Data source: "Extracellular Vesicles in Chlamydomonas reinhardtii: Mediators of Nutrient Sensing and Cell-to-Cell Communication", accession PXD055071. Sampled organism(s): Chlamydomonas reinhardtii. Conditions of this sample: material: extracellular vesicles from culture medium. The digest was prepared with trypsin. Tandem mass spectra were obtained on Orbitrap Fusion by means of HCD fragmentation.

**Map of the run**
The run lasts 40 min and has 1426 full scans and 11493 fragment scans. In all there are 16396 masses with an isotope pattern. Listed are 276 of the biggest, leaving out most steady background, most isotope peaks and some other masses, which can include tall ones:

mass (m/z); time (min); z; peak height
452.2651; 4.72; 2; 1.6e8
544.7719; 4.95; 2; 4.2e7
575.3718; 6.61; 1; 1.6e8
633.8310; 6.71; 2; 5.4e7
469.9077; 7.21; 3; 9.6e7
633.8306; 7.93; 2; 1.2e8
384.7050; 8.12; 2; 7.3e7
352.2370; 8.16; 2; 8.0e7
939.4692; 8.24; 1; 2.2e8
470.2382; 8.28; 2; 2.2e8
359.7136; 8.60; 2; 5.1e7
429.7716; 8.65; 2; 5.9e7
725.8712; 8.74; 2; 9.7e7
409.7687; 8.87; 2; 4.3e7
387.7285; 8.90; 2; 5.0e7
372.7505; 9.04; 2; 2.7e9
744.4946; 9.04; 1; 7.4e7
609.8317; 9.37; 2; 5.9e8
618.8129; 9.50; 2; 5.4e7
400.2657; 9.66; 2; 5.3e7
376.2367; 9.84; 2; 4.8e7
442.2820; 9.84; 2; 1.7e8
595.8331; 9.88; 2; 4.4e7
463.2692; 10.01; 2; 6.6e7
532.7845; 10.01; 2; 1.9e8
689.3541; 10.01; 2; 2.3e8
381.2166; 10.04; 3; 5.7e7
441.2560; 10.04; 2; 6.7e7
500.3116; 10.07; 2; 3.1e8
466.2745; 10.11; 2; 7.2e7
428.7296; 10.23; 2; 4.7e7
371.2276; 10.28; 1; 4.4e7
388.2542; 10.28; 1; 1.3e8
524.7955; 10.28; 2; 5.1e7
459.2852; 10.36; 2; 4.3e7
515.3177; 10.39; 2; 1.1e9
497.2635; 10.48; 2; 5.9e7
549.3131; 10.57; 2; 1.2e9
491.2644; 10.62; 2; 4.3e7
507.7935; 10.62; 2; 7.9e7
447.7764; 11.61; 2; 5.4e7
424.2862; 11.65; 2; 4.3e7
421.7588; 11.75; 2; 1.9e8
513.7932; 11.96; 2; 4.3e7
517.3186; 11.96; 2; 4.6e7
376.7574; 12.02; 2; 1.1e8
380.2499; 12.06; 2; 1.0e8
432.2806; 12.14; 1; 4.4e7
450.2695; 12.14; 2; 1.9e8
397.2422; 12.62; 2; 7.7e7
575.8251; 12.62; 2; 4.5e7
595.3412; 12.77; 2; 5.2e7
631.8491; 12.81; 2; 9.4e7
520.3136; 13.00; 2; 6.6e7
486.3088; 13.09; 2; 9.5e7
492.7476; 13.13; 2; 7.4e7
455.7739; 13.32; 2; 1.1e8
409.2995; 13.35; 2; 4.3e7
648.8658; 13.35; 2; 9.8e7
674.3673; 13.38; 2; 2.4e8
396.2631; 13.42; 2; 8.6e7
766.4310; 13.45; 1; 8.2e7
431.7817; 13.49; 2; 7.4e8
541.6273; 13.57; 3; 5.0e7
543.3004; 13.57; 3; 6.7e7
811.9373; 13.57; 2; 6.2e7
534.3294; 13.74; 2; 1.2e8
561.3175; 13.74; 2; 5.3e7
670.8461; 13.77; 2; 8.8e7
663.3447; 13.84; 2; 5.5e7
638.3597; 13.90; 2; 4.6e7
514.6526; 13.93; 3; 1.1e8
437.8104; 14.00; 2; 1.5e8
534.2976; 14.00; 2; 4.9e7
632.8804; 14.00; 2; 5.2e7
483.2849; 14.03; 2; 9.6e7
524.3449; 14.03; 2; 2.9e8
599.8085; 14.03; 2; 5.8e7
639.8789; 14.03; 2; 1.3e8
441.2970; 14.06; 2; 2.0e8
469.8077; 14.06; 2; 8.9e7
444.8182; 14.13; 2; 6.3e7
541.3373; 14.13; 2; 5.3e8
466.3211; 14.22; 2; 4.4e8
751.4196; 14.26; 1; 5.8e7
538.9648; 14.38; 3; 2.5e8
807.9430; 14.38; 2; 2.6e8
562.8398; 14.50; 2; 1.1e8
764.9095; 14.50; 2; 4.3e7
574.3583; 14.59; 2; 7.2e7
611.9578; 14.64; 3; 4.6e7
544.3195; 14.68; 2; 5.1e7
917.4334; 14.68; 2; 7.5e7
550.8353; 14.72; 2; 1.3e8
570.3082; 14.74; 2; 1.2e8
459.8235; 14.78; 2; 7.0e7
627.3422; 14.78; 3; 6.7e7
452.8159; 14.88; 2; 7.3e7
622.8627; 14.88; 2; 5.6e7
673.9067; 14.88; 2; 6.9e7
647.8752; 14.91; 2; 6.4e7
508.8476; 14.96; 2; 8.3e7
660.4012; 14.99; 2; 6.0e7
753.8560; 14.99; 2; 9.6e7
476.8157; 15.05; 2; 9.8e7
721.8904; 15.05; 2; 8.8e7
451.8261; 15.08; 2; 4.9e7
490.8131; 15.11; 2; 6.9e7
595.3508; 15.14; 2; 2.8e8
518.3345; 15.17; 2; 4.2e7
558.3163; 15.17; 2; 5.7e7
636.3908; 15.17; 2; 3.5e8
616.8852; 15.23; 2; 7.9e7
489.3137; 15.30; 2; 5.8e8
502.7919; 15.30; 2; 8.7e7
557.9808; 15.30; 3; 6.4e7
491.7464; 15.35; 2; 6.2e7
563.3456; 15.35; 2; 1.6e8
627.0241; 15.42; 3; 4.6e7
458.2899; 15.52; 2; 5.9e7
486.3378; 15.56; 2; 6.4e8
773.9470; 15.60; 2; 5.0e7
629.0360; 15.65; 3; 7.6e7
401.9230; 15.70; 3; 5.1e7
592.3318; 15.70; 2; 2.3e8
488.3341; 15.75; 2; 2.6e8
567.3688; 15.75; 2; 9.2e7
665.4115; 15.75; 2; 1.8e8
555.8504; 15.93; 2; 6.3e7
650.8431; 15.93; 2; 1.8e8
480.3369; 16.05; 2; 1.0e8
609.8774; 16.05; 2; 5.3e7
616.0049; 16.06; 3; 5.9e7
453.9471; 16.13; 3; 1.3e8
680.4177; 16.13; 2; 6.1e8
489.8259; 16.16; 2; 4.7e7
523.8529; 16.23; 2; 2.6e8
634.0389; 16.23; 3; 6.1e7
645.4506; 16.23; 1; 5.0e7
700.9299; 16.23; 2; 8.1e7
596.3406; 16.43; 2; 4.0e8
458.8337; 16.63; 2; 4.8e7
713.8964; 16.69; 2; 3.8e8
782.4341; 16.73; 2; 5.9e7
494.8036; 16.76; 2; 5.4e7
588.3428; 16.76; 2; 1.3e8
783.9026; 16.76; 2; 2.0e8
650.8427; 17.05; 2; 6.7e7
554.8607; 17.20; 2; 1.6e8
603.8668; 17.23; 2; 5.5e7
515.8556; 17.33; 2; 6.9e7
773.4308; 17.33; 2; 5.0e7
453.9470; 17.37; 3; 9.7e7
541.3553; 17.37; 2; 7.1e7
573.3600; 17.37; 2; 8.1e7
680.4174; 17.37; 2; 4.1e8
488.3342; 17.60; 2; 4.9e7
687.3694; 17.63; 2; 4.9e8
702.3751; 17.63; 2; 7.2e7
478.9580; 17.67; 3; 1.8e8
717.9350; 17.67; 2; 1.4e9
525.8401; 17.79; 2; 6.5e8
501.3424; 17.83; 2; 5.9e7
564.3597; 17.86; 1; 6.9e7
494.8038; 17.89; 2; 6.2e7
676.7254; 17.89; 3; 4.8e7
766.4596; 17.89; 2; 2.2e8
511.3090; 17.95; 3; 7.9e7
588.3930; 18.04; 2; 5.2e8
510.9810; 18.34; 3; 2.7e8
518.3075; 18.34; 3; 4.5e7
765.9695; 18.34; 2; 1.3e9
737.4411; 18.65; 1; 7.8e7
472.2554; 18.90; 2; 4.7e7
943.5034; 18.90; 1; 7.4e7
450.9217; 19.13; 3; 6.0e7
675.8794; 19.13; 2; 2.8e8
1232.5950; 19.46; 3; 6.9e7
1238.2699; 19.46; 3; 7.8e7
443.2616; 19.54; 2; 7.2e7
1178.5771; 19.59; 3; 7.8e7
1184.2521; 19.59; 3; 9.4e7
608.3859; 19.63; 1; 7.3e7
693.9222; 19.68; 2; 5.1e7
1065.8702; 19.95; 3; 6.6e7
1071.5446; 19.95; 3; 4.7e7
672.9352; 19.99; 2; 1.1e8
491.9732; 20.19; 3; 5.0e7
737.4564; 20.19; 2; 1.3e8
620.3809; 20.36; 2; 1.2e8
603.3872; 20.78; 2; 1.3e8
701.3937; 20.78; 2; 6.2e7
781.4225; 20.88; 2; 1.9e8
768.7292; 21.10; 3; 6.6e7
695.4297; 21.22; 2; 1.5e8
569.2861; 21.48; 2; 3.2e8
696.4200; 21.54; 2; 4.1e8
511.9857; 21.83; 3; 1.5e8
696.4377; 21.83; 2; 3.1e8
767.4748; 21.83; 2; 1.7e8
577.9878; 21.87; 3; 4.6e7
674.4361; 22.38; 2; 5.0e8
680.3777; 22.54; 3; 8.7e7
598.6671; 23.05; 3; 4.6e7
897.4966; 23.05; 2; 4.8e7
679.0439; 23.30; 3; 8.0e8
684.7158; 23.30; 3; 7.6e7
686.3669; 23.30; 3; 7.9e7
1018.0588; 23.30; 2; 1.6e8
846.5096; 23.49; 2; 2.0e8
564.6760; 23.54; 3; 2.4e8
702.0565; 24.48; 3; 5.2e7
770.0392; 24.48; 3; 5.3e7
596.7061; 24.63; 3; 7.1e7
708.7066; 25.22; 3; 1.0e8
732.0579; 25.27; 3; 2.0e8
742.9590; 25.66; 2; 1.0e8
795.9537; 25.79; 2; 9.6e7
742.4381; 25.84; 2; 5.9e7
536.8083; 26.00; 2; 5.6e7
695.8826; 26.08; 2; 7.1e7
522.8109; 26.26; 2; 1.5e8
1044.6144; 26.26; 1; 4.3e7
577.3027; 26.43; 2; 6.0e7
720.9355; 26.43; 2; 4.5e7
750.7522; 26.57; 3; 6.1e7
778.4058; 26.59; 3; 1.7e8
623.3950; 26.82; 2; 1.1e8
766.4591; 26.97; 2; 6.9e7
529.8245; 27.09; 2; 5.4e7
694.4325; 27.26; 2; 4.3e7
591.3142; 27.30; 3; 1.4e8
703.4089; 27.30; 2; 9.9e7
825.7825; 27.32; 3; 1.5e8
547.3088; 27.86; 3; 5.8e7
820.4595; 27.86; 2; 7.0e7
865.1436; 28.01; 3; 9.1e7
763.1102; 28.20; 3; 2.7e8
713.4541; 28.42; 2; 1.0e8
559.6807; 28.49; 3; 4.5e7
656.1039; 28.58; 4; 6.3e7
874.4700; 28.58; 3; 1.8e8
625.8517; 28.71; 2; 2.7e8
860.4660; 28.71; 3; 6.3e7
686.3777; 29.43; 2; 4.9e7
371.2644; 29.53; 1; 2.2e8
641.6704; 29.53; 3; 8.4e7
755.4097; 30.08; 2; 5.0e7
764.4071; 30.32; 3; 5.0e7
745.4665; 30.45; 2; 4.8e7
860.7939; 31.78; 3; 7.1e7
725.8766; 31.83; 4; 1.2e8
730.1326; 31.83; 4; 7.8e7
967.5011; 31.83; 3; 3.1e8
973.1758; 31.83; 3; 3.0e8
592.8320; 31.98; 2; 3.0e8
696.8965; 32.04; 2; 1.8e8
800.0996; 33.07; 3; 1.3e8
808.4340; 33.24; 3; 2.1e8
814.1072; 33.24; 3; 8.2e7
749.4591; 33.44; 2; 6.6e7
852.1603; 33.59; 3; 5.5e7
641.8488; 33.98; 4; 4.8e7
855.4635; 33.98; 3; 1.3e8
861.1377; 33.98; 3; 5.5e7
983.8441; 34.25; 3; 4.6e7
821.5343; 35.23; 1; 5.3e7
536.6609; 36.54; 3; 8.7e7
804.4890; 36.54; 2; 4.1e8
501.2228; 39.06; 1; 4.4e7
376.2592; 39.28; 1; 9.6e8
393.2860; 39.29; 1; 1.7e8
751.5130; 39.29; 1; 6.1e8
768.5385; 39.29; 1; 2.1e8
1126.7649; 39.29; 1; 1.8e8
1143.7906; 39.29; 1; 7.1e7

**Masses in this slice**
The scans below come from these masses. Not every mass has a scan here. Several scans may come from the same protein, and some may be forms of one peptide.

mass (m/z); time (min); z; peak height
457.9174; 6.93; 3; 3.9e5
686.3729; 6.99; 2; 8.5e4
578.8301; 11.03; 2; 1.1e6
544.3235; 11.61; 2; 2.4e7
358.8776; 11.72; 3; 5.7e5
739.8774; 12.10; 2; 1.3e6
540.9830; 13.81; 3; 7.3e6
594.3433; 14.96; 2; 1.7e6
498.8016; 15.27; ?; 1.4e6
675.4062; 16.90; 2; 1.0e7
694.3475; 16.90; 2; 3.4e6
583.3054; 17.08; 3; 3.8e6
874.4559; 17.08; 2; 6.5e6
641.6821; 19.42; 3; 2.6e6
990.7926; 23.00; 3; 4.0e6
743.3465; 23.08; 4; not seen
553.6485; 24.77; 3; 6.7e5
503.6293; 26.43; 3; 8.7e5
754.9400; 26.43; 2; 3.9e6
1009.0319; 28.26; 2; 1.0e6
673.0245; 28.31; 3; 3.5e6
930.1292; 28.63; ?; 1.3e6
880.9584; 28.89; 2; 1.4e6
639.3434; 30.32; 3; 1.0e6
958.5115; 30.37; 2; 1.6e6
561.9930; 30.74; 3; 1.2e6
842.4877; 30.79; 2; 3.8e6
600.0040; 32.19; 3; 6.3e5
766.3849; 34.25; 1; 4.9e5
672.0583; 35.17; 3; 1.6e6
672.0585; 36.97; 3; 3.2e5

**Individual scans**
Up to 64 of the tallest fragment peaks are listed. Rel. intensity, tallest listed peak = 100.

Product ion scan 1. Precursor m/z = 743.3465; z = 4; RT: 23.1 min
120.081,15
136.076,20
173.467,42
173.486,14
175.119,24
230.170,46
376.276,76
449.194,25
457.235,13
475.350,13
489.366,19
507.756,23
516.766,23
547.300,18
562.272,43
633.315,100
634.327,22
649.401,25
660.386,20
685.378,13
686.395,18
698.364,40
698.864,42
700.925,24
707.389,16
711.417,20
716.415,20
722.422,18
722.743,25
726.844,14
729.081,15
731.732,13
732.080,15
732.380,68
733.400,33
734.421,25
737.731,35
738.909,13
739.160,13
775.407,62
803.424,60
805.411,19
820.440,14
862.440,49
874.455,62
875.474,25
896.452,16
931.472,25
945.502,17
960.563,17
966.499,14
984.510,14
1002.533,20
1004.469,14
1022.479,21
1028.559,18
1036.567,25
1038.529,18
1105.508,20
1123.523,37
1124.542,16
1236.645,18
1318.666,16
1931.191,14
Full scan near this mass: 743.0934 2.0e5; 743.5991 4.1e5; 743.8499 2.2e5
Annotation:
y1 175.119
intact tag 230.170
y3 449.194
b3 547.300
y4 562.272
y5 633.315
b4 660.386
y6 732.380
b5 775.407
y7 803.424
b6 862.440
y8 874.455
y9 945.502
y10 1002.533
b7-H2O 1004.469
b7 1022.479
b8-H2O 1105.508
b8 1123.523
Peptide call: (+229.16)-ETSLDSC(+57.02)TLDTAESGGDGAAAVALC(+57.02)NR - 99%
Source protein: Chitinase (CHLRE_10g458350v5, A0A2K3DBP7)

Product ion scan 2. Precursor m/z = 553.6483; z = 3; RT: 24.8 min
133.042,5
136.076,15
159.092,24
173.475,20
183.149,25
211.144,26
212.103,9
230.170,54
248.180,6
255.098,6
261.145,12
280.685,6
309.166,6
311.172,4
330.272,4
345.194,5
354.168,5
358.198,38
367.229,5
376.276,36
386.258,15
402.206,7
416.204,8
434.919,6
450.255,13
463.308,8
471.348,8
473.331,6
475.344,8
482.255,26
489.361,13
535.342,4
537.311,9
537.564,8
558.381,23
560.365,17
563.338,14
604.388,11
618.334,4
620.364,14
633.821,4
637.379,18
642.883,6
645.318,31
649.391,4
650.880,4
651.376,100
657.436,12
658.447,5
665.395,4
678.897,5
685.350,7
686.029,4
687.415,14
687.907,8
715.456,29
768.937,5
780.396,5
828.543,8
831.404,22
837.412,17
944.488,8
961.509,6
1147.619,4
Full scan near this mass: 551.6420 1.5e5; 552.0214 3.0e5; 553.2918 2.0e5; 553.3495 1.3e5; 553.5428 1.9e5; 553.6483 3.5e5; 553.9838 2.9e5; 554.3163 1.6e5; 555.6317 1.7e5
Annotation:
immonium Y 136.076
immonium W 159.092
intact tag 230.170
y2 261.145
y3 358.198
b1 367.229
b4 2+ 416.204
b2 482.255
b3 645.318
b6 2+ 651.376
y4 715.456
y5 828.543
b4 831.404
b5 944.488
Peptide call: (+229.16)-HDYWIK(+229.16)PLE - 95%
Source protein: Uncharacterized protein (CHLRE_09g396438v5, A0A2K3DEL6)

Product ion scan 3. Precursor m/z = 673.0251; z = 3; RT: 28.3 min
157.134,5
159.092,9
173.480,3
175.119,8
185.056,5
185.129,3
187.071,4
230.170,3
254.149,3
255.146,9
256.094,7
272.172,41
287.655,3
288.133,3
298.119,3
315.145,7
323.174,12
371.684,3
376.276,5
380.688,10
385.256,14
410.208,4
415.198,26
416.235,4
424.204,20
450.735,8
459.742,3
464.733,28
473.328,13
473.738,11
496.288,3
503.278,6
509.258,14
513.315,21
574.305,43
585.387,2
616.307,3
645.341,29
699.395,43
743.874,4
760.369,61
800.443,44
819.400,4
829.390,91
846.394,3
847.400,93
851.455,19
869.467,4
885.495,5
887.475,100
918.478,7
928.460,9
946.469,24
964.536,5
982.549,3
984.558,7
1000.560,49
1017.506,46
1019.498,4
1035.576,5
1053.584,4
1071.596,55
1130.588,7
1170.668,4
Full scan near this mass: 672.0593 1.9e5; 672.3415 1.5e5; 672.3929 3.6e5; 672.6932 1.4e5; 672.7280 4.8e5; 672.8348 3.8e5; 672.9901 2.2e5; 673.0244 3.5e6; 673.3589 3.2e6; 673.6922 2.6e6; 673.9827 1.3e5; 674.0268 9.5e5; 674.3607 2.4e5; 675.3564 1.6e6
Annotation:
int AL-CO 157.134
immonium W 159.092
y1 175.119
int AL 185.129
int AD 187.071
intact tag 230.170
y2-NH3 255.146
y2 272.172
int TW 288.133
int WQ 315.145
y3 385.256
b2 416.235
y4-NH3 496.288
y4 513.315
b4 574.305
b5 645.341
y5 699.395
b6 760.369
y6 800.443
a7 819.400
b7-H2O 829.390
b7 847.400
y7-H2O 869.467
y7 887.475
a8 918.478
b8-H2O 928.460
b8 946.469
y8-H2O 982.549
y8 1000.560
b9 1017.506
y9-H2O 1053.584
y9 1071.596
b10 1130.588
y10 1170.668
Peptide call: (+229.16)-ADSAADSVALSTWQIPR - 99%
Source protein: Chitinase (CHLRE_10g458350v5, A0A2K3DBP7)

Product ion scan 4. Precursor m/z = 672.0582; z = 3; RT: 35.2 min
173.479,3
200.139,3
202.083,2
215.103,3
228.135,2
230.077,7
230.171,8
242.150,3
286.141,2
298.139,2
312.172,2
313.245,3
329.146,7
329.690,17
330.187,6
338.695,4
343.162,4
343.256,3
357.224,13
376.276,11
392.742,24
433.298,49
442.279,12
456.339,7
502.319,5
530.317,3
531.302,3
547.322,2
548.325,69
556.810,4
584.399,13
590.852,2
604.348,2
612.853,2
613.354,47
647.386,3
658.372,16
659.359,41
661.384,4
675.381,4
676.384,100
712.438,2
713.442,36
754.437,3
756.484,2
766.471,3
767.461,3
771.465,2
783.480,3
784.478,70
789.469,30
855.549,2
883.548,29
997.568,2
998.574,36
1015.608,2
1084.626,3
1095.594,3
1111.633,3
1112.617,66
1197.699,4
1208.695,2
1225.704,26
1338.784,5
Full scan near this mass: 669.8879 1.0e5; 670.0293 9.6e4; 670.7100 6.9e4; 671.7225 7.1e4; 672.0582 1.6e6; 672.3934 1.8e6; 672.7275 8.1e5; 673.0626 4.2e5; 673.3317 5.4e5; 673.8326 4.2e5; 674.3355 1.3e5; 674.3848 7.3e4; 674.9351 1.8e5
Annotation:
int NL-CO 200.139
int DN-CO 202.083
int VD 215.103
int NL 228.135
int DN 230.077
intact tag 230.171
int LQ 242.150
int AVD 286.141
int QEA 329.146
y4 2+ 338.695
int DNL 343.162
b1 343.256
y1 376.276
y2 433.298
b2 456.339
y3-H2O 530.317
y3-NH3 531.302
y3 548.325
b3 584.399
y4-H2O 658.372
y4-NH3 659.359
y4 676.384
b4 713.442
a5 756.484
b5-H2O 766.471
b5 784.478
y5 789.469
a6 855.549
b6 883.548
b7 998.574
a8 1084.626
b8-NH3 1095.594
b8 1112.617
a9 1197.699
b9 1225.704
b10 1338.784
Peptide call: (+229.16)-LLQEAVDNLIQN(+0.98)GK(+229.16) - 99%
Source protein: DNA-directed RNA polymerase subunit (rpoC1, A0A218N8D6)

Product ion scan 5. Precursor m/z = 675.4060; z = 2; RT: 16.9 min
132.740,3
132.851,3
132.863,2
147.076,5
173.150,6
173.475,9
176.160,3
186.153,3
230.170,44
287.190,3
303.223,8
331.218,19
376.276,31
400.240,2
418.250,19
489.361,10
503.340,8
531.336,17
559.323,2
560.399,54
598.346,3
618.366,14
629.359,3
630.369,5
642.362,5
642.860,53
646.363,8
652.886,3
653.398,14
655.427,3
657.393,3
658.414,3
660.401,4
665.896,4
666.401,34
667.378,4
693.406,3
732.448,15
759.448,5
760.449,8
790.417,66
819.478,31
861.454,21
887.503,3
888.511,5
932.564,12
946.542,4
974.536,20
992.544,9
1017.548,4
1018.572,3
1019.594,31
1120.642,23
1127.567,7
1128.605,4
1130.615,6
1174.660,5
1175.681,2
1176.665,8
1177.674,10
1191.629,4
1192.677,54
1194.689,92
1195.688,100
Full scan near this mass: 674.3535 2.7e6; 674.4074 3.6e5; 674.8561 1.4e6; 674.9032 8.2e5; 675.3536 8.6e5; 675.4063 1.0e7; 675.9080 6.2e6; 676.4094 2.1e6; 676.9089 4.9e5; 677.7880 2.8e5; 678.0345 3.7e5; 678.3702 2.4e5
Annotation:
intact tag 230.170
a1 303.223
b1 331.218
y1 376.276
b2-H2O 400.240
b2 418.250
y2 489.361
a3 503.340
b3 531.336
y3 560.399
b4 618.366
precursor-H2O 2+ 666.401
y5 732.448
b6 790.417
y6 819.478
b7 861.454
y7 932.564
a8 946.542
b8 974.536
y8 1019.594
Peptide call: (+229.16)-TSLSGDALK(+229.16) - 95%
Source protein: Chitinase (CHLRE_10g458350v5, A0A2K3DBP7)

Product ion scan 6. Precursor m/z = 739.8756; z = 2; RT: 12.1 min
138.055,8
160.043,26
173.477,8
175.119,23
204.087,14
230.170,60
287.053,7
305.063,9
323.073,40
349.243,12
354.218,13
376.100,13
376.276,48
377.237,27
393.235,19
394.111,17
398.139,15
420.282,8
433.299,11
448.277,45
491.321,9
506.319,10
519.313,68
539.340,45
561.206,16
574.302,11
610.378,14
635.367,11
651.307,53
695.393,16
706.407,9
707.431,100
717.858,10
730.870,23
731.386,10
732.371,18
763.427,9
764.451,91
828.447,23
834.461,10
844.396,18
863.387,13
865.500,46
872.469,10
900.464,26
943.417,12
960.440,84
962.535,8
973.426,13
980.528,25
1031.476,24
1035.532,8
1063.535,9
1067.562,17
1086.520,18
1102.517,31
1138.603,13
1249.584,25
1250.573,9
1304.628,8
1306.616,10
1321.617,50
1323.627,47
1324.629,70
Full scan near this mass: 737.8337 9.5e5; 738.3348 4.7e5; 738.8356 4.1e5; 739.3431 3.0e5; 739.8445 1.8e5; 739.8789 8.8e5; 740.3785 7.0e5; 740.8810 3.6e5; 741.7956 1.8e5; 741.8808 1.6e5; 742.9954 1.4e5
Annotation:
y1 175.119
intact tag 230.170
a1 349.243
b1 377.237
a2 420.282
b2 448.277
a3 491.321
b3 519.313
y7 651.307
precursor-H2O 2+ 730.870
b6 828.447
y9 863.387
y10-NH3 943.417
y10 960.440
y11 1031.476
y12 1102.517
b12 1304.628
Peptide call: (+229.16)-FAAPPDSSSSGAR - 90%
Source protein: Chitinase (CHLRE_10g458350v5, A0A2K3DBP7)

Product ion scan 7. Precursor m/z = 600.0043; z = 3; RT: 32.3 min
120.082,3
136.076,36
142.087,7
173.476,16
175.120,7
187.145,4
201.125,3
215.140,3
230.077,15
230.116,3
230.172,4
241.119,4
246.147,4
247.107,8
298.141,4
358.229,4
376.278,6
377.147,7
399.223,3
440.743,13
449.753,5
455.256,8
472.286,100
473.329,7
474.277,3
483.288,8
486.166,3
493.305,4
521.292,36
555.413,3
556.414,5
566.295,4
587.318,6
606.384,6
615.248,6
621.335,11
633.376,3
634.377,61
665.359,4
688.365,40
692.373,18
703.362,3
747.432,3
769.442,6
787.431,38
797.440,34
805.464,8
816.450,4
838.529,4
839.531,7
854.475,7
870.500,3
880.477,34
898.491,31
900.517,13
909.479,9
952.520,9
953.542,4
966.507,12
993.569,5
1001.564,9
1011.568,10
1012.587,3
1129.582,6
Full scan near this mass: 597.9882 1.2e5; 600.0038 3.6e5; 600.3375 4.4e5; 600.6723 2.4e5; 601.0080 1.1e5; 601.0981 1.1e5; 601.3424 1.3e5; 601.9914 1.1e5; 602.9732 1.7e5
Annotation:
immonium Y 136.076
y1 175.120
int TL-CO 187.145
int VT 201.125
int TL 215.140
intact tag 230.172
b2 358.229
y4 472.286
b3 521.292
y5 587.318
a4 606.384
b4 634.377
y6 688.365
a5 769.442
y7 787.431
b5 797.440
b6-H2O 880.477
b6 898.491
y8 900.517
b7-H2O 993.569
y9 1001.564
b7 1011.568
Peptide call: (+229.16)-GAYIYTLVTDPSLR - 99%
Source protein: Chitinase (CHLRE_10g458350v5, A0A2K3DBP7)

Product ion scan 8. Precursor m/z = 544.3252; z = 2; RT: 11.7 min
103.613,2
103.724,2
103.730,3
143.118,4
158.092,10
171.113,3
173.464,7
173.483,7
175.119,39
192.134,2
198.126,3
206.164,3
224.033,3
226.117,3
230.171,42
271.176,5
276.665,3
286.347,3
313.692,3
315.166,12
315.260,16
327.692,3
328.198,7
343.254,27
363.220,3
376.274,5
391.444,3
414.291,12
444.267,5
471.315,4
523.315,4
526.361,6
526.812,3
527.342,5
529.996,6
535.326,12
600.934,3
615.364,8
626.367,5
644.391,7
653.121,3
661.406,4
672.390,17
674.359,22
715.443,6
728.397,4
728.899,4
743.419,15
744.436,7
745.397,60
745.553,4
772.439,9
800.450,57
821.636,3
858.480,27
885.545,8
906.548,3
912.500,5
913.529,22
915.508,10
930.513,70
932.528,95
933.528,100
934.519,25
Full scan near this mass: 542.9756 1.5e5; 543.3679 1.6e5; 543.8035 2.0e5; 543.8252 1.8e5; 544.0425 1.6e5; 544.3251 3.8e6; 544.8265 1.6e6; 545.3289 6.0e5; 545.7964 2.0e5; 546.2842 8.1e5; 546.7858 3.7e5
Annotation:
y1-NH3 158.092
y1 175.119
intact tag 230.171
y2-NH3 271.176
a1 315.260
y3-NH3 328.198
b1 343.254
b2 414.291
b3 471.315
precursor-H2O 2+ 535.326
b5 615.364
a6 644.391
b6 672.390
y8 674.359
b7 743.419
y9 745.397
b8 800.450
b9 913.529
Peptide call: (+229.16)-LAGGSGAGLR - 95%
Source protein: Chitinase (CHLRE_10g458350v5, A0A2K3DBP7)

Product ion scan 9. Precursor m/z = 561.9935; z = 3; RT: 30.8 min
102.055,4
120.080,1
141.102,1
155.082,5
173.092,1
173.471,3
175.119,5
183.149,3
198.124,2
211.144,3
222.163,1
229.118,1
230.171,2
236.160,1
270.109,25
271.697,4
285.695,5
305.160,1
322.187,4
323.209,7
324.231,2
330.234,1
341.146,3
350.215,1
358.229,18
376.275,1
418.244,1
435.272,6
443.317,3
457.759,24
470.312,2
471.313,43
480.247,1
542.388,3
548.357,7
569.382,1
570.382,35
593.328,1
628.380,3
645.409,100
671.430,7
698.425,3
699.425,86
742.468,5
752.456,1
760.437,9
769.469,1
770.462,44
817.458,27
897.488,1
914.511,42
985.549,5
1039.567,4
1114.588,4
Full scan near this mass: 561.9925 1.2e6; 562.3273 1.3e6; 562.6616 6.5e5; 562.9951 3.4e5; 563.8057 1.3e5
Annotation:
immonium E 102.055
immonium F 120.080
int PG 155.082
y1 175.119
int PL-CO 183.149
int PL 211.144
int VE 229.118
intact tag 230.171
int PGD 270.109
y2-NH3 305.160
y2 322.187
y5 2+ 323.209
int PLL 324.231
a1 330.234
int APGD 341.146
b1 358.229
y3-NH3 418.244
y3 435.272
a2 443.317
y8 2+ 457.759
b2 471.313
int PGDPL 480.247
a3 542.388
y4 548.357
b3 570.382
int PGDPLL 593.328
y5-NH3 628.380
y5 645.409
a4 671.430
b4 699.425
a5 742.468
b5-H2O 752.456
y6 760.437
b5 770.462
y7 817.458
y8-NH3 897.488
y8 914.511
y9 985.549
b8 1039.567
y10 1114.588
Peptide call: (+229.16)-QLVEAPGDPLLFR - 99%
Source protein: Chitinase (CHLRE_10g458350v5, A0A2K3DBP7)

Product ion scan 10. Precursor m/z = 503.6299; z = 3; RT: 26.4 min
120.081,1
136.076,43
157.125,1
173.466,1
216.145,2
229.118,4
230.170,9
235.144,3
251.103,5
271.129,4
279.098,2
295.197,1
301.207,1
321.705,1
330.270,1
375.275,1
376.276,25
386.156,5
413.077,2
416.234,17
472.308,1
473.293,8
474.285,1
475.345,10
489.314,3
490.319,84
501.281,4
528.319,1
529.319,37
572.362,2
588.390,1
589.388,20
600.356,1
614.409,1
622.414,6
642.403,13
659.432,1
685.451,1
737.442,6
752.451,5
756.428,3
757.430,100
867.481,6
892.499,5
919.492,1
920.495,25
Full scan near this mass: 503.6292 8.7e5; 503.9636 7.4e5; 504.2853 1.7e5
Annotation:
immonium F 120.081
int DI 229.118
intact tag 230.170
b1 301.207
y1 376.276
b2 416.234
y2-H2O 472.308
y2-NH3 473.293
y2 490.319
b3 529.319
a4 614.409
b4 642.403
y5 867.481
Peptide call: (+229.16)-ADILEFTNK(+229.16) - 99%
Source protein: Uncharacterized protein (CHLRE_09g396438v5, A0A2K3DEL6)

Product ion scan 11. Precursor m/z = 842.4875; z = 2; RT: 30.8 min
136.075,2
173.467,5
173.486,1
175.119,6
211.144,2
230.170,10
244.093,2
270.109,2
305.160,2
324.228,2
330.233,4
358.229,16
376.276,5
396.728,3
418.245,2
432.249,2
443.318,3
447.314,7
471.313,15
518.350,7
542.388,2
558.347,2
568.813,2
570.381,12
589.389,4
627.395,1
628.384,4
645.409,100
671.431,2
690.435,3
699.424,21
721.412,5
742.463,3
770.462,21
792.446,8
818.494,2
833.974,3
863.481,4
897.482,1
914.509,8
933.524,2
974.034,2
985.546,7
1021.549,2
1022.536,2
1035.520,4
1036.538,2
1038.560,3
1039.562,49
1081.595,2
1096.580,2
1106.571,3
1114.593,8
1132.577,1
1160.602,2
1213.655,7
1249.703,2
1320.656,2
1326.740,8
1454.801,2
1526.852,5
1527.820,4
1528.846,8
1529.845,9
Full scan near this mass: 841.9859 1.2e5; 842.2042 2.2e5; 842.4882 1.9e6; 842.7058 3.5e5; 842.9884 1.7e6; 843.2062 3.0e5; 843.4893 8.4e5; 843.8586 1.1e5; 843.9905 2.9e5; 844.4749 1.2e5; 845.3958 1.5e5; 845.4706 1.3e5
Same neutral mass as scan 9, at another charge and at about the same time. Recurring here: that scan's b4, b5, b8, y1, y5, y8, y9 and y10.
Annotation:
y1 175.119
int PL 211.144
intact tag 230.170
int PGD 270.109
y2-NH3 305.160
int PLL 324.228
a1 330.233
b1 358.229
y3-NH3 418.245
a2 443.318
b2 471.313
a3 542.388
b3 570.381
y5-NH3 628.384
y5 645.409
a4 671.431
b4 699.424
a5 742.463
b5 770.462
precursor-NH3 2+ 833.974
y8-NH3 897.482
y8 914.509
y9 985.546
b8-H2O 1021.549
b8-NH3 1022.536
b8 1039.562
y10-H2O 1096.580
y10 1114.593
y11 1213.655
b10 1249.703
y12 1326.740
Peptide call: (+229.16)-QLVEAPGDPLLFR - 99%
Source protein: Chitinase (CHLRE_10g458350v5, A0A2K3DBP7)

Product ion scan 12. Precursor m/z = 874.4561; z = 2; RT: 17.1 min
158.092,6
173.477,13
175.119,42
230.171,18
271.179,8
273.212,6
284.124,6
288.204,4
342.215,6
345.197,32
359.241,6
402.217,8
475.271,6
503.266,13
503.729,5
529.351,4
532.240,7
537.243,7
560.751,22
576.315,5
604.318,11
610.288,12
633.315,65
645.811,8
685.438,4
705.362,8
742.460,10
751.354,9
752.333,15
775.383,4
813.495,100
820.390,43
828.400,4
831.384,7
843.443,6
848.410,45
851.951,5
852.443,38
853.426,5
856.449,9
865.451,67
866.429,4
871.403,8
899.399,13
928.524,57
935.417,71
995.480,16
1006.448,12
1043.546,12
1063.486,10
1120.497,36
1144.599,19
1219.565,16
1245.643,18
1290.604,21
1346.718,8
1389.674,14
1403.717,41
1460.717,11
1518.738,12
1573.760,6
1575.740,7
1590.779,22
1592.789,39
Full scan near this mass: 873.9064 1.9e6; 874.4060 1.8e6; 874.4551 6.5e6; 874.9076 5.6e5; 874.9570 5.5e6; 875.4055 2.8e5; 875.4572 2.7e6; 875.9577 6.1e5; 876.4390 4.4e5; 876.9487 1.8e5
Annotation:
y1-NH3 158.092
y1 175.119
intact tag 230.171
y2-NH3 271.179
y2 288.204
y3-NH3 342.215
b1 345.197
y3 359.241
b2 402.217
a3 475.271
b3 503.266
y5 529.351
b4 604.318
y7 685.438
b5 705.362
y8 742.460
y9 813.495
b6 820.390
precursor-H2O 2+ 865.451
y10 928.524
b7 935.417
b8 1006.448
y11 1043.546
b9 1063.486
b10 1120.497
y12 1144.599
b11 1219.565
y13 1245.643
b12 1290.604
b13 1389.674
y15 1403.717
b14 1460.717
Peptide call: (+229.16)-DGTTTDDAGGVAVALR - 99%
Source protein: Chitinase (CHLRE_10g458350v5, A0A2K3DBP7)

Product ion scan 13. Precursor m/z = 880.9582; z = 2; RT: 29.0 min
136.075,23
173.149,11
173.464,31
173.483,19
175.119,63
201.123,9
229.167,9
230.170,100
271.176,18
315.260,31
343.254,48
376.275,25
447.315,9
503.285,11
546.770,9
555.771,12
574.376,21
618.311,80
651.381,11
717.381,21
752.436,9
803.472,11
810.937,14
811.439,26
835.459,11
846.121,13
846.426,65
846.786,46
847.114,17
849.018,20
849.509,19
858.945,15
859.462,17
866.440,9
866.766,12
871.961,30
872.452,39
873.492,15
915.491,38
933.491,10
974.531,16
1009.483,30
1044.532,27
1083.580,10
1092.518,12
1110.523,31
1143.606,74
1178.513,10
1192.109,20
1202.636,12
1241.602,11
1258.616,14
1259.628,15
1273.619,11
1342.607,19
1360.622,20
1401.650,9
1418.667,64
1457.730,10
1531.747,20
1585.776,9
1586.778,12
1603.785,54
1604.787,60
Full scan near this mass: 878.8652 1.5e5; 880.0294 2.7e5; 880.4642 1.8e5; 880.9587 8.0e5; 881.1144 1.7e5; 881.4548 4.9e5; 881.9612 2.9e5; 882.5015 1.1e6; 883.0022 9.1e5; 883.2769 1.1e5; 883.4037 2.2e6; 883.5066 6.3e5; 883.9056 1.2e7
Annotation:
immonium Y 136.075
y1 175.119
int SI 201.123
intact tag 230.170
y2-NH3 271.176
a1 315.260
b1 343.254
b2 503.285
b3 618.311
y5 651.381
b4 717.381
y6 752.436
b5 846.426
precursor-H2O 2+ 871.961
precursor-NH3 2+ 872.452
y7 915.491
b6 1009.483
y8 1044.532
b7-H2O 1092.518
b7 1110.523
y9 1143.606
y10-NH3 1241.602
y10 1258.616
y10 M+1 1259.628
b9-H2O 1342.607
b9 1360.622
y11-NH3 1401.650
y11 1418.667
b11 1586.778
Peptide call: (+229.16)-IC(+57.02)DVEYTYSIIR - 99%
Source protein: DNA-directed RNA polymerase subunit (rpoC1, A0A218N8D6)

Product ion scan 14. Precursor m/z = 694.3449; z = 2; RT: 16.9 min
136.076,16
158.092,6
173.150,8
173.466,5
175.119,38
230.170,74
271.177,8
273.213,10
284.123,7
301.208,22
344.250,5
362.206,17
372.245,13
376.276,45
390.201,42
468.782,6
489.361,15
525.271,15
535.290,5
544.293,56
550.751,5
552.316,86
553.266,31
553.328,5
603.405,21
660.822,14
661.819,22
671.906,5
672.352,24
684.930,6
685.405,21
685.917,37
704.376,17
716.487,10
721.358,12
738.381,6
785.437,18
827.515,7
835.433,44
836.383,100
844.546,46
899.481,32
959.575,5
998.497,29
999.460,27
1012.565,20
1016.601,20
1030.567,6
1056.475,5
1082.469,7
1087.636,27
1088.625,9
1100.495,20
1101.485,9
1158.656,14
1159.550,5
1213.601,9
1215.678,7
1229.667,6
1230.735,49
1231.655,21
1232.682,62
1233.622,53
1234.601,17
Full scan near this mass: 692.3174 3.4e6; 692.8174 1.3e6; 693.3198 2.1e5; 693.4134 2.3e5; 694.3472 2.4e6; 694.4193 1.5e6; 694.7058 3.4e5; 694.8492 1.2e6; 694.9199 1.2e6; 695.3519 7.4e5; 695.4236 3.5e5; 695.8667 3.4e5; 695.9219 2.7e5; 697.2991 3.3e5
Annotation:
immonium Y 136.076
y1-NH3 158.092
y1 175.119
intact tag 230.170
y2-NH3 271.177
int PAD 284.123
a1 362.206
b1 390.201
a2 525.271
y4-NH3 535.290
y4 552.316
b2 553.266
b4 721.358
y6 738.381
y7 835.433
b5 836.383
y8 998.497
b7 1100.495
Peptide call: (+229.16)-C(+57.02)YPADYTLR - 99%
Source protein: Chitinase (CHLRE_10g458350v5, A0A2K3DBP7)

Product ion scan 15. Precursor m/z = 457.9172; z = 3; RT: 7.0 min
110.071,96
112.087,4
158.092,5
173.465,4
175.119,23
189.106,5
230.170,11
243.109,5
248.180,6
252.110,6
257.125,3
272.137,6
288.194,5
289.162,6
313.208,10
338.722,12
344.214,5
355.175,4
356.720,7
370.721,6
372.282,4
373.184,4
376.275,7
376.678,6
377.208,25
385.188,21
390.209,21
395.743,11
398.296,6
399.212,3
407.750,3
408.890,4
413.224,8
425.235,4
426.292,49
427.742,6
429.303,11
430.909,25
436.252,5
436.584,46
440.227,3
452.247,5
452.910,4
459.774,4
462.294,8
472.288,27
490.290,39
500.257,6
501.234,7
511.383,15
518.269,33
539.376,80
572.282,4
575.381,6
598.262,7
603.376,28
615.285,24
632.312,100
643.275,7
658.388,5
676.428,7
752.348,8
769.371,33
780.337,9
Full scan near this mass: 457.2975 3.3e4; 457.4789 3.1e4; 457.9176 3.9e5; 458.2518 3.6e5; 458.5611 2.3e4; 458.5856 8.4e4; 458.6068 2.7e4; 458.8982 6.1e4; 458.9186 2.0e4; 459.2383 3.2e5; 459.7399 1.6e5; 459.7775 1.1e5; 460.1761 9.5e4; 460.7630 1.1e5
Annotation:
immonium H 110.071
immonium R-NH3 112.087
y1-NH3 158.092
y1 175.119
intact tag 230.170
int NQ 243.109
int HN 252.110
y2-NH3 272.137
y2 289.162
b4 2+ 370.721
y3-NH3 373.184
y6-NH3 2+ 376.678
b1 377.208
y6 2+ 385.188
y3 390.209
b2-CH4SO 426.292
b5 2+ 427.742
precursor-CH4SO 3+ 436.584
precursor-NH3 3+ 452.247
a2 462.294
b2 490.290
y4-H2O 500.257
y4 518.269
b3-CH4SO 539.376
a3 575.381
b3 603.376
y5-NH3 615.285
y5 632.312
y6-NH3 752.348
y6 769.371
Peptide call: (+229.16)-M(+15.99)LIHNQTNR - 99%
Source protein: DNA-directed RNA polymerase subunit (rpoC1, A0A218N8D6)

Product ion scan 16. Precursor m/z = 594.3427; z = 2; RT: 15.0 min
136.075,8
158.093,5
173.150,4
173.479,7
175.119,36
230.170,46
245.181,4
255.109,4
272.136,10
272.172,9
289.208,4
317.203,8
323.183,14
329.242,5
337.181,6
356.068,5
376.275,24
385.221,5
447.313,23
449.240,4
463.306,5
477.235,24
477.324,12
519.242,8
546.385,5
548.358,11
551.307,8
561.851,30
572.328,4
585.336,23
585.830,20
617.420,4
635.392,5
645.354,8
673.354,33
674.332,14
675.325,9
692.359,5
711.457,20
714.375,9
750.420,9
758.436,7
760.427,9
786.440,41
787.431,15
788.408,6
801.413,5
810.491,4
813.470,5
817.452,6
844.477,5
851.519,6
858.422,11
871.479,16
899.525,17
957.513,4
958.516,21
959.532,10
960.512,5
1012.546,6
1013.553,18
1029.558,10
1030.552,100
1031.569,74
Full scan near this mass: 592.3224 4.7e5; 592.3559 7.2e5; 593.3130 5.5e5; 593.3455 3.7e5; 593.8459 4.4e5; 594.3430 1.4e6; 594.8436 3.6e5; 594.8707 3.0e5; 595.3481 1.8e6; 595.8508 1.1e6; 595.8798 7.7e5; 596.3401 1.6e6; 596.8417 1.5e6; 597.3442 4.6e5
Annotation:
y1-NH3 158.093
y1 175.119
intact tag 230.170
y2-NH3 272.136
a1 289.208
b1 317.203
y3-NH3 385.221
a2 449.240
b2 477.235
precursor-H2O 2+ 585.336
precursor-NH3 2+ 585.830
b4 673.354
y6 711.457
b5 786.440
y7 871.479
b6 899.525
Peptide call: (+229.16)-SC(+57.02)PVLLNR - 99%
Source protein: DNA-directed RNA polymerase subunit (rpoC1, A0A218N8D6)

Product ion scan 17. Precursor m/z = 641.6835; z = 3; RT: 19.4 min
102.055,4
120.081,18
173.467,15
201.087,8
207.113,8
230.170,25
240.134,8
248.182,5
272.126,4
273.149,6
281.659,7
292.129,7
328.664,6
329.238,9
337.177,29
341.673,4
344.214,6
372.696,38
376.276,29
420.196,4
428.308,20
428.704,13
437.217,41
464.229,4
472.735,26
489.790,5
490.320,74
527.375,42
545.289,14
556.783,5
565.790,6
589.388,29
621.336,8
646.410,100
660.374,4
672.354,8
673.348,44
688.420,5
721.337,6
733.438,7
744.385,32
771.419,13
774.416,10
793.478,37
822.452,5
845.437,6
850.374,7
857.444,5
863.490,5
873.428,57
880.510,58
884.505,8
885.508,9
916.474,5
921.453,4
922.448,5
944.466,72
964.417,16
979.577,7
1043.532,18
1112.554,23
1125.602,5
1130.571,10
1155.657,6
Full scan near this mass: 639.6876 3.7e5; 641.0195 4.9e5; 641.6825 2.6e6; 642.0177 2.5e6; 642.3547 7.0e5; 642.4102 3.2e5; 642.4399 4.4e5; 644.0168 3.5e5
Annotation:
immonium E 102.055
immonium F 120.081
int AE 201.087
intact tag 230.170
int AEA 272.126
int SFG 292.129
b1 344.214
y1 376.276
y2 490.320
b3 545.289
y3 589.388
y4 646.410
b4 673.348
b5 744.385
y5 793.478
a6 845.437
y6-NH3 863.490
b6 873.428
y6 880.510
a7 916.474
b7 944.466
y7 979.577
b8 1043.532
b9-H2O 1112.554
b9 1130.571
Peptide call: (+229.16)-NSNQAEAVSFGVNK(+229.16) - 99%
Source protein: DNA-directed RNA polymerase subunit (rpoC1, A0A218N8D6)

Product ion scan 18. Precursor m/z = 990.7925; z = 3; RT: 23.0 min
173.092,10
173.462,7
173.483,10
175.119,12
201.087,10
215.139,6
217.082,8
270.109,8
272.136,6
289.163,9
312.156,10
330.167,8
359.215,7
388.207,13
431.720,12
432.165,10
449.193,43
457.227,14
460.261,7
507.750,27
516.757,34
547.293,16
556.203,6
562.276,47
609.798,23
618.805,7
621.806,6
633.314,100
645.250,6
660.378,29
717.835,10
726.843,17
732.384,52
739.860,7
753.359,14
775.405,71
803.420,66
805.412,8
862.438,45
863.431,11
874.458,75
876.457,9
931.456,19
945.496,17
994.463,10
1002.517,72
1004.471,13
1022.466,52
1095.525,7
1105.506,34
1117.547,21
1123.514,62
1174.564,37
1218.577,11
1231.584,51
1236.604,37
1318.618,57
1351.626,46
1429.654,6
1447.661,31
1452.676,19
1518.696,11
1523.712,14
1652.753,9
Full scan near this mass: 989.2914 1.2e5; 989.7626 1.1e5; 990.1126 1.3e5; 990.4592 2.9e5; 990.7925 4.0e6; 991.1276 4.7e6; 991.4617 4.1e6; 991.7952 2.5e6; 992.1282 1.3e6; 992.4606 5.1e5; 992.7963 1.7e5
Same neutral mass as scan 1, at another charge and at about the same time. Shared peaks include that scan's y3, y4, y5, y6, y7, y8, y9 and y10.
Annotation:
int TA 173.092
y1 175.119
int AE 201.087
int TL 215.139
int DT 217.082
y2-NH3 272.136
y2 289.163
int TLD-H2O 312.156
int TLD 330.167
b1 359.215
y3-NH3 432.165
y3 449.193
b2 460.261
b3 547.293
y4 562.276
y5 633.314
b4 660.378
y6 732.384
b5 775.405
y7 803.420
b6 862.438
y8 874.458
y9 945.496
y10 1002.517
b7 1022.466
a8 1095.525
b8-H2O 1105.506
y11 1117.547
b8 1123.514
y12 1174.564
y13 1231.584
b9 1236.604
y14 1318.618
b10 1351.626
y15-H2O 1429.654
y15 1447.661
b11 1452.676
y16 1518.696
b12 1523.712
b13 1652.753
Peptide call: (+229.16)-ETSLDSC(+57.02)TLDTAESGGDGAAAVALC(+57.02)NR - 99%
Source protein: Chitinase (CHLRE_10g458350v5, A0A2K3DBP7)

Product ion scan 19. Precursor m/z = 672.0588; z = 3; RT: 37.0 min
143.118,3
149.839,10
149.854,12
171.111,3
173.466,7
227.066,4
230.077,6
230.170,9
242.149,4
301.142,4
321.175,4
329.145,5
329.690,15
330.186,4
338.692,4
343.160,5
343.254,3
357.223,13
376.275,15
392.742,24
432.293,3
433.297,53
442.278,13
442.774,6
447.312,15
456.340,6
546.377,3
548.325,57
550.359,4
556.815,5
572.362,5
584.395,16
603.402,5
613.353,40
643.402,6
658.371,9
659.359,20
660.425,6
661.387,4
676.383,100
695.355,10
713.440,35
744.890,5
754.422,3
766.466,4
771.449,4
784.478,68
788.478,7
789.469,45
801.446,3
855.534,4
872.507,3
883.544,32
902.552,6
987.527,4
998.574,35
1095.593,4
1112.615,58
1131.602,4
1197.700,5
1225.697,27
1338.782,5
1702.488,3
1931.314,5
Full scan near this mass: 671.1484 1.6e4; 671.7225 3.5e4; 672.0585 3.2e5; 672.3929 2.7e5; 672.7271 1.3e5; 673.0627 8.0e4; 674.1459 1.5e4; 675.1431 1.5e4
Same precursor as scan 4, but 2 min later. The peaks in common include that scan's b9, b10, y1, y2, y3, y4, y4 2+ and y5.
Annotation:
int AV-CO 143.118
int AV 171.111
int DN 230.077
intact tag 230.170
int LQ 242.149
int QEA 329.145
y4 2+ 338.692
int DNL 343.160
b1 343.254
y1 376.275
y2 433.297
b2 456.340
y3 548.325
b3 584.395
y4-H2O 658.371
y4-NH3 659.359
y4 676.383
b4 713.440
b5-H2O 766.466
b5 784.478
y5 789.469
b6 883.544
y6 902.552
b7 998.574
b8-NH3 1095.593
b8 1112.615
a9 1197.700
b9 1225.697
b10 1338.782
Peptide call: (+229.16)-LLQEAVDNLIQN(+0.98)GK(+229.16) - 99%
Source protein: DNA-directed RNA polymerase subunit (rpoC1, A0A218N8D6)

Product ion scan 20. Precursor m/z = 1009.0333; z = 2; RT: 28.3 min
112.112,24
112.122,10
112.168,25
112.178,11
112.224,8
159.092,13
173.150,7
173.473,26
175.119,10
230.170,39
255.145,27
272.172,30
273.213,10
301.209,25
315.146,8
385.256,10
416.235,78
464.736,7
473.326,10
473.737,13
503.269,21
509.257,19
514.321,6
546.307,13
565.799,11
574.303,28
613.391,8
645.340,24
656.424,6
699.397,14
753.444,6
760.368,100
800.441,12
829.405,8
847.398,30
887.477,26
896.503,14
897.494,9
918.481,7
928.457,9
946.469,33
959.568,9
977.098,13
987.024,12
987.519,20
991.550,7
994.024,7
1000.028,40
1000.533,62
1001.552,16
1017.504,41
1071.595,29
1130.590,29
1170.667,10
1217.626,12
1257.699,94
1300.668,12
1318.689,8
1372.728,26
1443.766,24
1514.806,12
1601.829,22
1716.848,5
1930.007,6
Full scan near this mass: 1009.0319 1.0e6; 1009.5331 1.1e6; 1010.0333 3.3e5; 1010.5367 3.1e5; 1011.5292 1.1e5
The same neutral mass as scan 3, in a different charge state and at about the same time. The peaks in common include scan 3's y1, y2, y3, y5, y6, y7, y9 and y10.
Annotation:
immonium W 159.092
y1 175.119
intact tag 230.170
y2-NH3 255.145
y2 272.172
a1 273.213
b1 301.209
int WQ 315.146
y3 385.256
b2 416.235
b3 503.269
a4 546.307
b4 574.303
b5 645.340
y5 699.397
b6 760.368
y6 800.441
b7 847.398
y7 887.477
a8 918.481
b8-H2O 928.457
b8 946.469
precursor-H2O 2+ 1000.028
precursor-NH3 2+ 1000.533
b9 1017.504
y9 1071.595
b10 1130.590
y10 1170.667
b11 1217.626
y11 1257.699
b12-H2O 1300.668
b12 1318.689
y12 1372.728
y13 1443.766
y14 1514.806
y15 1601.829
y16 1716.848
Peptide call: (+229.16)-ADSAADSVALSTWQIPR - 99%
Source protein: Chitinase (CHLRE_10g458350v5, A0A2K3DBP7)

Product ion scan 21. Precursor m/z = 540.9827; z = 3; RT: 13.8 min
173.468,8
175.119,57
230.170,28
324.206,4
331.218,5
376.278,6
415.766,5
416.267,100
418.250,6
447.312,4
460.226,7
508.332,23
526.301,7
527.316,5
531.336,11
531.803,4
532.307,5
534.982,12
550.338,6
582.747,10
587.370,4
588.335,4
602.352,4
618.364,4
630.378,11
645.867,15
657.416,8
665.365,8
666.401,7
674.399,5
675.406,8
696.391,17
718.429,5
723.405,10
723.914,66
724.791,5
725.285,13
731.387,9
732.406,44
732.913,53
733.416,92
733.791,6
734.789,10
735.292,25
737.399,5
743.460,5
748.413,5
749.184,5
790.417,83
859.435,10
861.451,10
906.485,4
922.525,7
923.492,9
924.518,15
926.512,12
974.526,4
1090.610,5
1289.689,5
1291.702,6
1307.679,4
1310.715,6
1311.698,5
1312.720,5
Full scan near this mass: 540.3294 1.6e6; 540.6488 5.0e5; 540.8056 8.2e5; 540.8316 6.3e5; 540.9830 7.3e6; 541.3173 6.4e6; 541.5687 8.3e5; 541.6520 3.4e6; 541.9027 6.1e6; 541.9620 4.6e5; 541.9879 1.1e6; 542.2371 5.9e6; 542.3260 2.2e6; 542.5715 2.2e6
Relative to scan 5, the neutral mass is about 271.13 Da heavier. Recurring here: that scan's b1, b2, b3, b4, b6 and b7. Shifted by that mass: scan 5's y6 to 1090.610 (y8 here).
Annotation:
y1 175.119
intact tag 230.170
y3 2+ 324.206
b1 331.218
y5 2+ 416.267
b2 418.250
b3 531.336
precursor-H2O 3+ 534.982
y9 2+ 602.352
b4 618.364
y3-NH3 630.378
y10 2+ 645.867
int DALK(+229.16) 657.416
b9 2+ 666.401
b10 2+ 723.914
y4-NH3 743.460
b6 790.417
b7 861.451
y8 1090.610
Peptide call: (+229.16)-TSLSGDALK(+229.16)DR - 99%
Source protein: Chitinase (CHLRE_10g458350v5, A0A2K3DBP7)

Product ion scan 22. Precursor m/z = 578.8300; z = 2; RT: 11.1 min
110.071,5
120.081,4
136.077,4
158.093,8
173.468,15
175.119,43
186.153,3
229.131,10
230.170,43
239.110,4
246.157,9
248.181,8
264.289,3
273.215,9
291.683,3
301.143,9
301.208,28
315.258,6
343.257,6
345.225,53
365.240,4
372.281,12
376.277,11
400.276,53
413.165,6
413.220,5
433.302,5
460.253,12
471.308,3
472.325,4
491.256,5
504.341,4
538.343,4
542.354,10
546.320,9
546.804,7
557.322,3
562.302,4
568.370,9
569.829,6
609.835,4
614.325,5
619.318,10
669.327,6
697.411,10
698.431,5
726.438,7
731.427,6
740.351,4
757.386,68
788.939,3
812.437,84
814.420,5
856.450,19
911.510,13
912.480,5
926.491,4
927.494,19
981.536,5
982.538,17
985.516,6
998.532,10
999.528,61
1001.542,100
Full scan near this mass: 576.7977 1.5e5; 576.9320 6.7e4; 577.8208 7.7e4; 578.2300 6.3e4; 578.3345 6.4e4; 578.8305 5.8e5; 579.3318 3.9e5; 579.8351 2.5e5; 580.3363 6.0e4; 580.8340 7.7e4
Annotation:
y1-NH3 158.093
y1 175.119
y2-NH3 229.131
intact tag 230.170
y2 246.157
a1 273.215
b1 301.208
y3 345.225
a2 372.281
b2 400.276
int PAED 413.165
y4 460.253
b4 568.370
precursor-H2O 2+ 569.829
b5 697.411
y7-NH3 740.351
y7 757.386
b6 812.437
y8 856.450
b7 911.510
b8 982.538
Peptide call: (+229.16)-AVPAEDVAR - 95%
Source protein: EGF-like domain-containing protein (CHLRE_06g278220v5, A0A2K3DP78)

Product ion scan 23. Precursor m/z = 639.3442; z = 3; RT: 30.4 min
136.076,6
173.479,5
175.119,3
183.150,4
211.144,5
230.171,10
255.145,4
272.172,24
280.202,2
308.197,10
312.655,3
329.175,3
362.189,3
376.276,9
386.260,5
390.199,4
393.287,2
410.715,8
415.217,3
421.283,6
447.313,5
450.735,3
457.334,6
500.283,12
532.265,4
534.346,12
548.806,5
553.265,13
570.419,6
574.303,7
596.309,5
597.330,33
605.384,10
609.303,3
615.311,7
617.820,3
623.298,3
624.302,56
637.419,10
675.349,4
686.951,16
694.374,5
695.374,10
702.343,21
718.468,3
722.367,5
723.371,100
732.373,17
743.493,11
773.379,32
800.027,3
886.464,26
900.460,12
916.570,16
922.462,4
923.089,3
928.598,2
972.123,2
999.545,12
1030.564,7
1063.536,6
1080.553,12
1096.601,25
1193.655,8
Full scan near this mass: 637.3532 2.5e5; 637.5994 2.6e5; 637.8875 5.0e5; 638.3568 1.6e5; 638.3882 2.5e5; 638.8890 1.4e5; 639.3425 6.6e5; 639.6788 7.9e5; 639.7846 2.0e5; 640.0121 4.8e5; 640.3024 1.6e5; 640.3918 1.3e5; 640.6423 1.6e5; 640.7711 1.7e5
Annotation:
immonium Y 136.076
y1 175.119
int PL-CO 183.150
int PL 211.144
intact tag 230.171
y2-NH3 255.145
y2 272.172
int PPL 308.197
b1 390.199
int PPLL 421.283
y4 500.283
y10 2+ 548.806
b2 553.265
a3 596.309
y11 2+ 597.330
y5 615.311
b3 624.302
a4 695.374
y6 702.343
b4 723.371
y7 773.379
y8 886.464
y9 999.545
b7 1030.564
y10 1096.601
y11 1193.655
Peptide call: (+229.16)-C(+57.02)YAVPPLLASDVEPR - 99%
Source protein: Chitinase (CHLRE_10g458350v5, A0A2K3DBP7)

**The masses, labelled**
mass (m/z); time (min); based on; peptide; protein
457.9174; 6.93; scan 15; (+229.16)-M(+15.99)LIHNQTNR; rpoC1
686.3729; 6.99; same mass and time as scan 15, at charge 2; (+229.16)-M(+15.99)LIHNQTNR; rpoC1
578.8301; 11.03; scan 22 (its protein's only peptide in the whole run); (+229.16)-AVPAEDVAR; EGF-like domain-containing protein (A0A2K3DP78) (rests on one peptide)
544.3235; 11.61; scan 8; (+229.16)-LAGGSGAGLR; Chitinase (A0A2K3DBP7)
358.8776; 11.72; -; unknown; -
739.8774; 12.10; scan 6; (+229.16)-FAAPPDSSSSGAR; Chitinase (A0A2K3DBP7)
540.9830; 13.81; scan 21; (+229.16)-TSLSGDALK(+229.16)DR; Chitinase (A0A2K3DBP7)
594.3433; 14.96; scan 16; (+229.16)-SC(+57.02)PVLLNR; rpoC1
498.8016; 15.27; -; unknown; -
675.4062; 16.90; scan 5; (+229.16)-TSLSGDALK(+229.16); Chitinase (A0A2K3DBP7)
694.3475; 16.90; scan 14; (+229.16)-C(+57.02)YPADYTLR; Chitinase (A0A2K3DBP7)
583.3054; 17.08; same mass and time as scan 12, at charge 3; (+229.16)-DGTTTDDAGGVAVALR; Chitinase (A0A2K3DBP7)
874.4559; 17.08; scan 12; (+229.16)-DGTTTDDAGGVAVALR; Chitinase (A0A2K3DBP7)
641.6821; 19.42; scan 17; (+229.16)-NSNQAEAVSFGVNK(+229.16); rpoC1
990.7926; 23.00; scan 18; (+229.16)-ETSLDSC(+57.02)TLDTAESGGDGAAAVALC(+57.02)NR; Chitinase (A0A2K3DBP7)
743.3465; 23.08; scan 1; (+229.16)-ETSLDSC(+57.02)TLDTAESGGDGAAAVALC(+57.02)NR; Chitinase (A0A2K3DBP7)
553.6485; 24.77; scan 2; (+229.16)-HDYWIK(+229.16)PLE; Uncharacterized protein (A0A2K3DEL6)
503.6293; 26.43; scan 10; (+229.16)-ADILEFTNK(+229.16); Uncharacterized protein (A0A2K3DEL6)
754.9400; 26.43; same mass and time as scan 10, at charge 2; (+229.16)-ADILEFTNK(+229.16); Uncharacterized protein (A0A2K3DEL6)
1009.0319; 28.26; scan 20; (+229.16)-ADSAADSVALSTWQIPR; Chitinase (A0A2K3DBP7)
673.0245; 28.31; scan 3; (+229.16)-ADSAADSVALSTWQIPR; Chitinase (A0A2K3DBP7)
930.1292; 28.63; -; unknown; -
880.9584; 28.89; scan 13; (+229.16)-IC(+57.02)DVEYTYSIIR; rpoC1
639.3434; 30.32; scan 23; (+229.16)-C(+57.02)YAVPPLLASDVEPR; Chitinase (A0A2K3DBP7)
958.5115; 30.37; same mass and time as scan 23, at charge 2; (+229.16)-C(+57.02)YAVPPLLASDVEPR; Chitinase (A0A2K3DBP7)
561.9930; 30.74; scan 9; (+229.16)-QLVEAPGDPLLFR; Chitinase (A0A2K3DBP7)
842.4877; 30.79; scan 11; (+229.16)-QLVEAPGDPLLFR; Chitinase (A0A2K3DBP7)
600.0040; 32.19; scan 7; (+229.16)-GAYIYTLVTDPSLR; Chitinase (A0A2K3DBP7)
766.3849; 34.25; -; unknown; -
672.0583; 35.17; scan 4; (+229.16)-LLQEAVDNLIQN(+0.98)GK(+229.16); rpoC1
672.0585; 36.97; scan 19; (+229.16)-LLQEAVDNLIQN(+0.98)GK(+229.16); rpoC1

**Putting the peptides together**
- Scans 1, 3, 5, 6, 7, 8, 9, 11, 12, 14, 18, 20, 21 and 23: 11 peptides of Chitinase (CHLRE_10g458350v5, A0A2K3DBP7). These scans cover residues 134-160, 168-176, 427-441, 1447-1456, 3306-3316, 4012-4027, 4872-4884, 5430-5446, 6207-6220 and 6521-6533 of its 9051 residues.
- Scans 2 and 10: 2 peptides of Uncharacterized protein (CHLRE_09g396438v5, A0A2K3DEL6). These scans cover residues 1068-1076 and 1931-1939 of its 1939 residues.
- Scans 4, 13, 15, 16, 17 and 19: 5 peptides of DNA-directed RNA polymerase subunit (rpoC1, A0A218N8D6). These scans cover residues 331-342, 513-526, 856-864, 1488-1501 and 1609-1616 of its 1932 residues.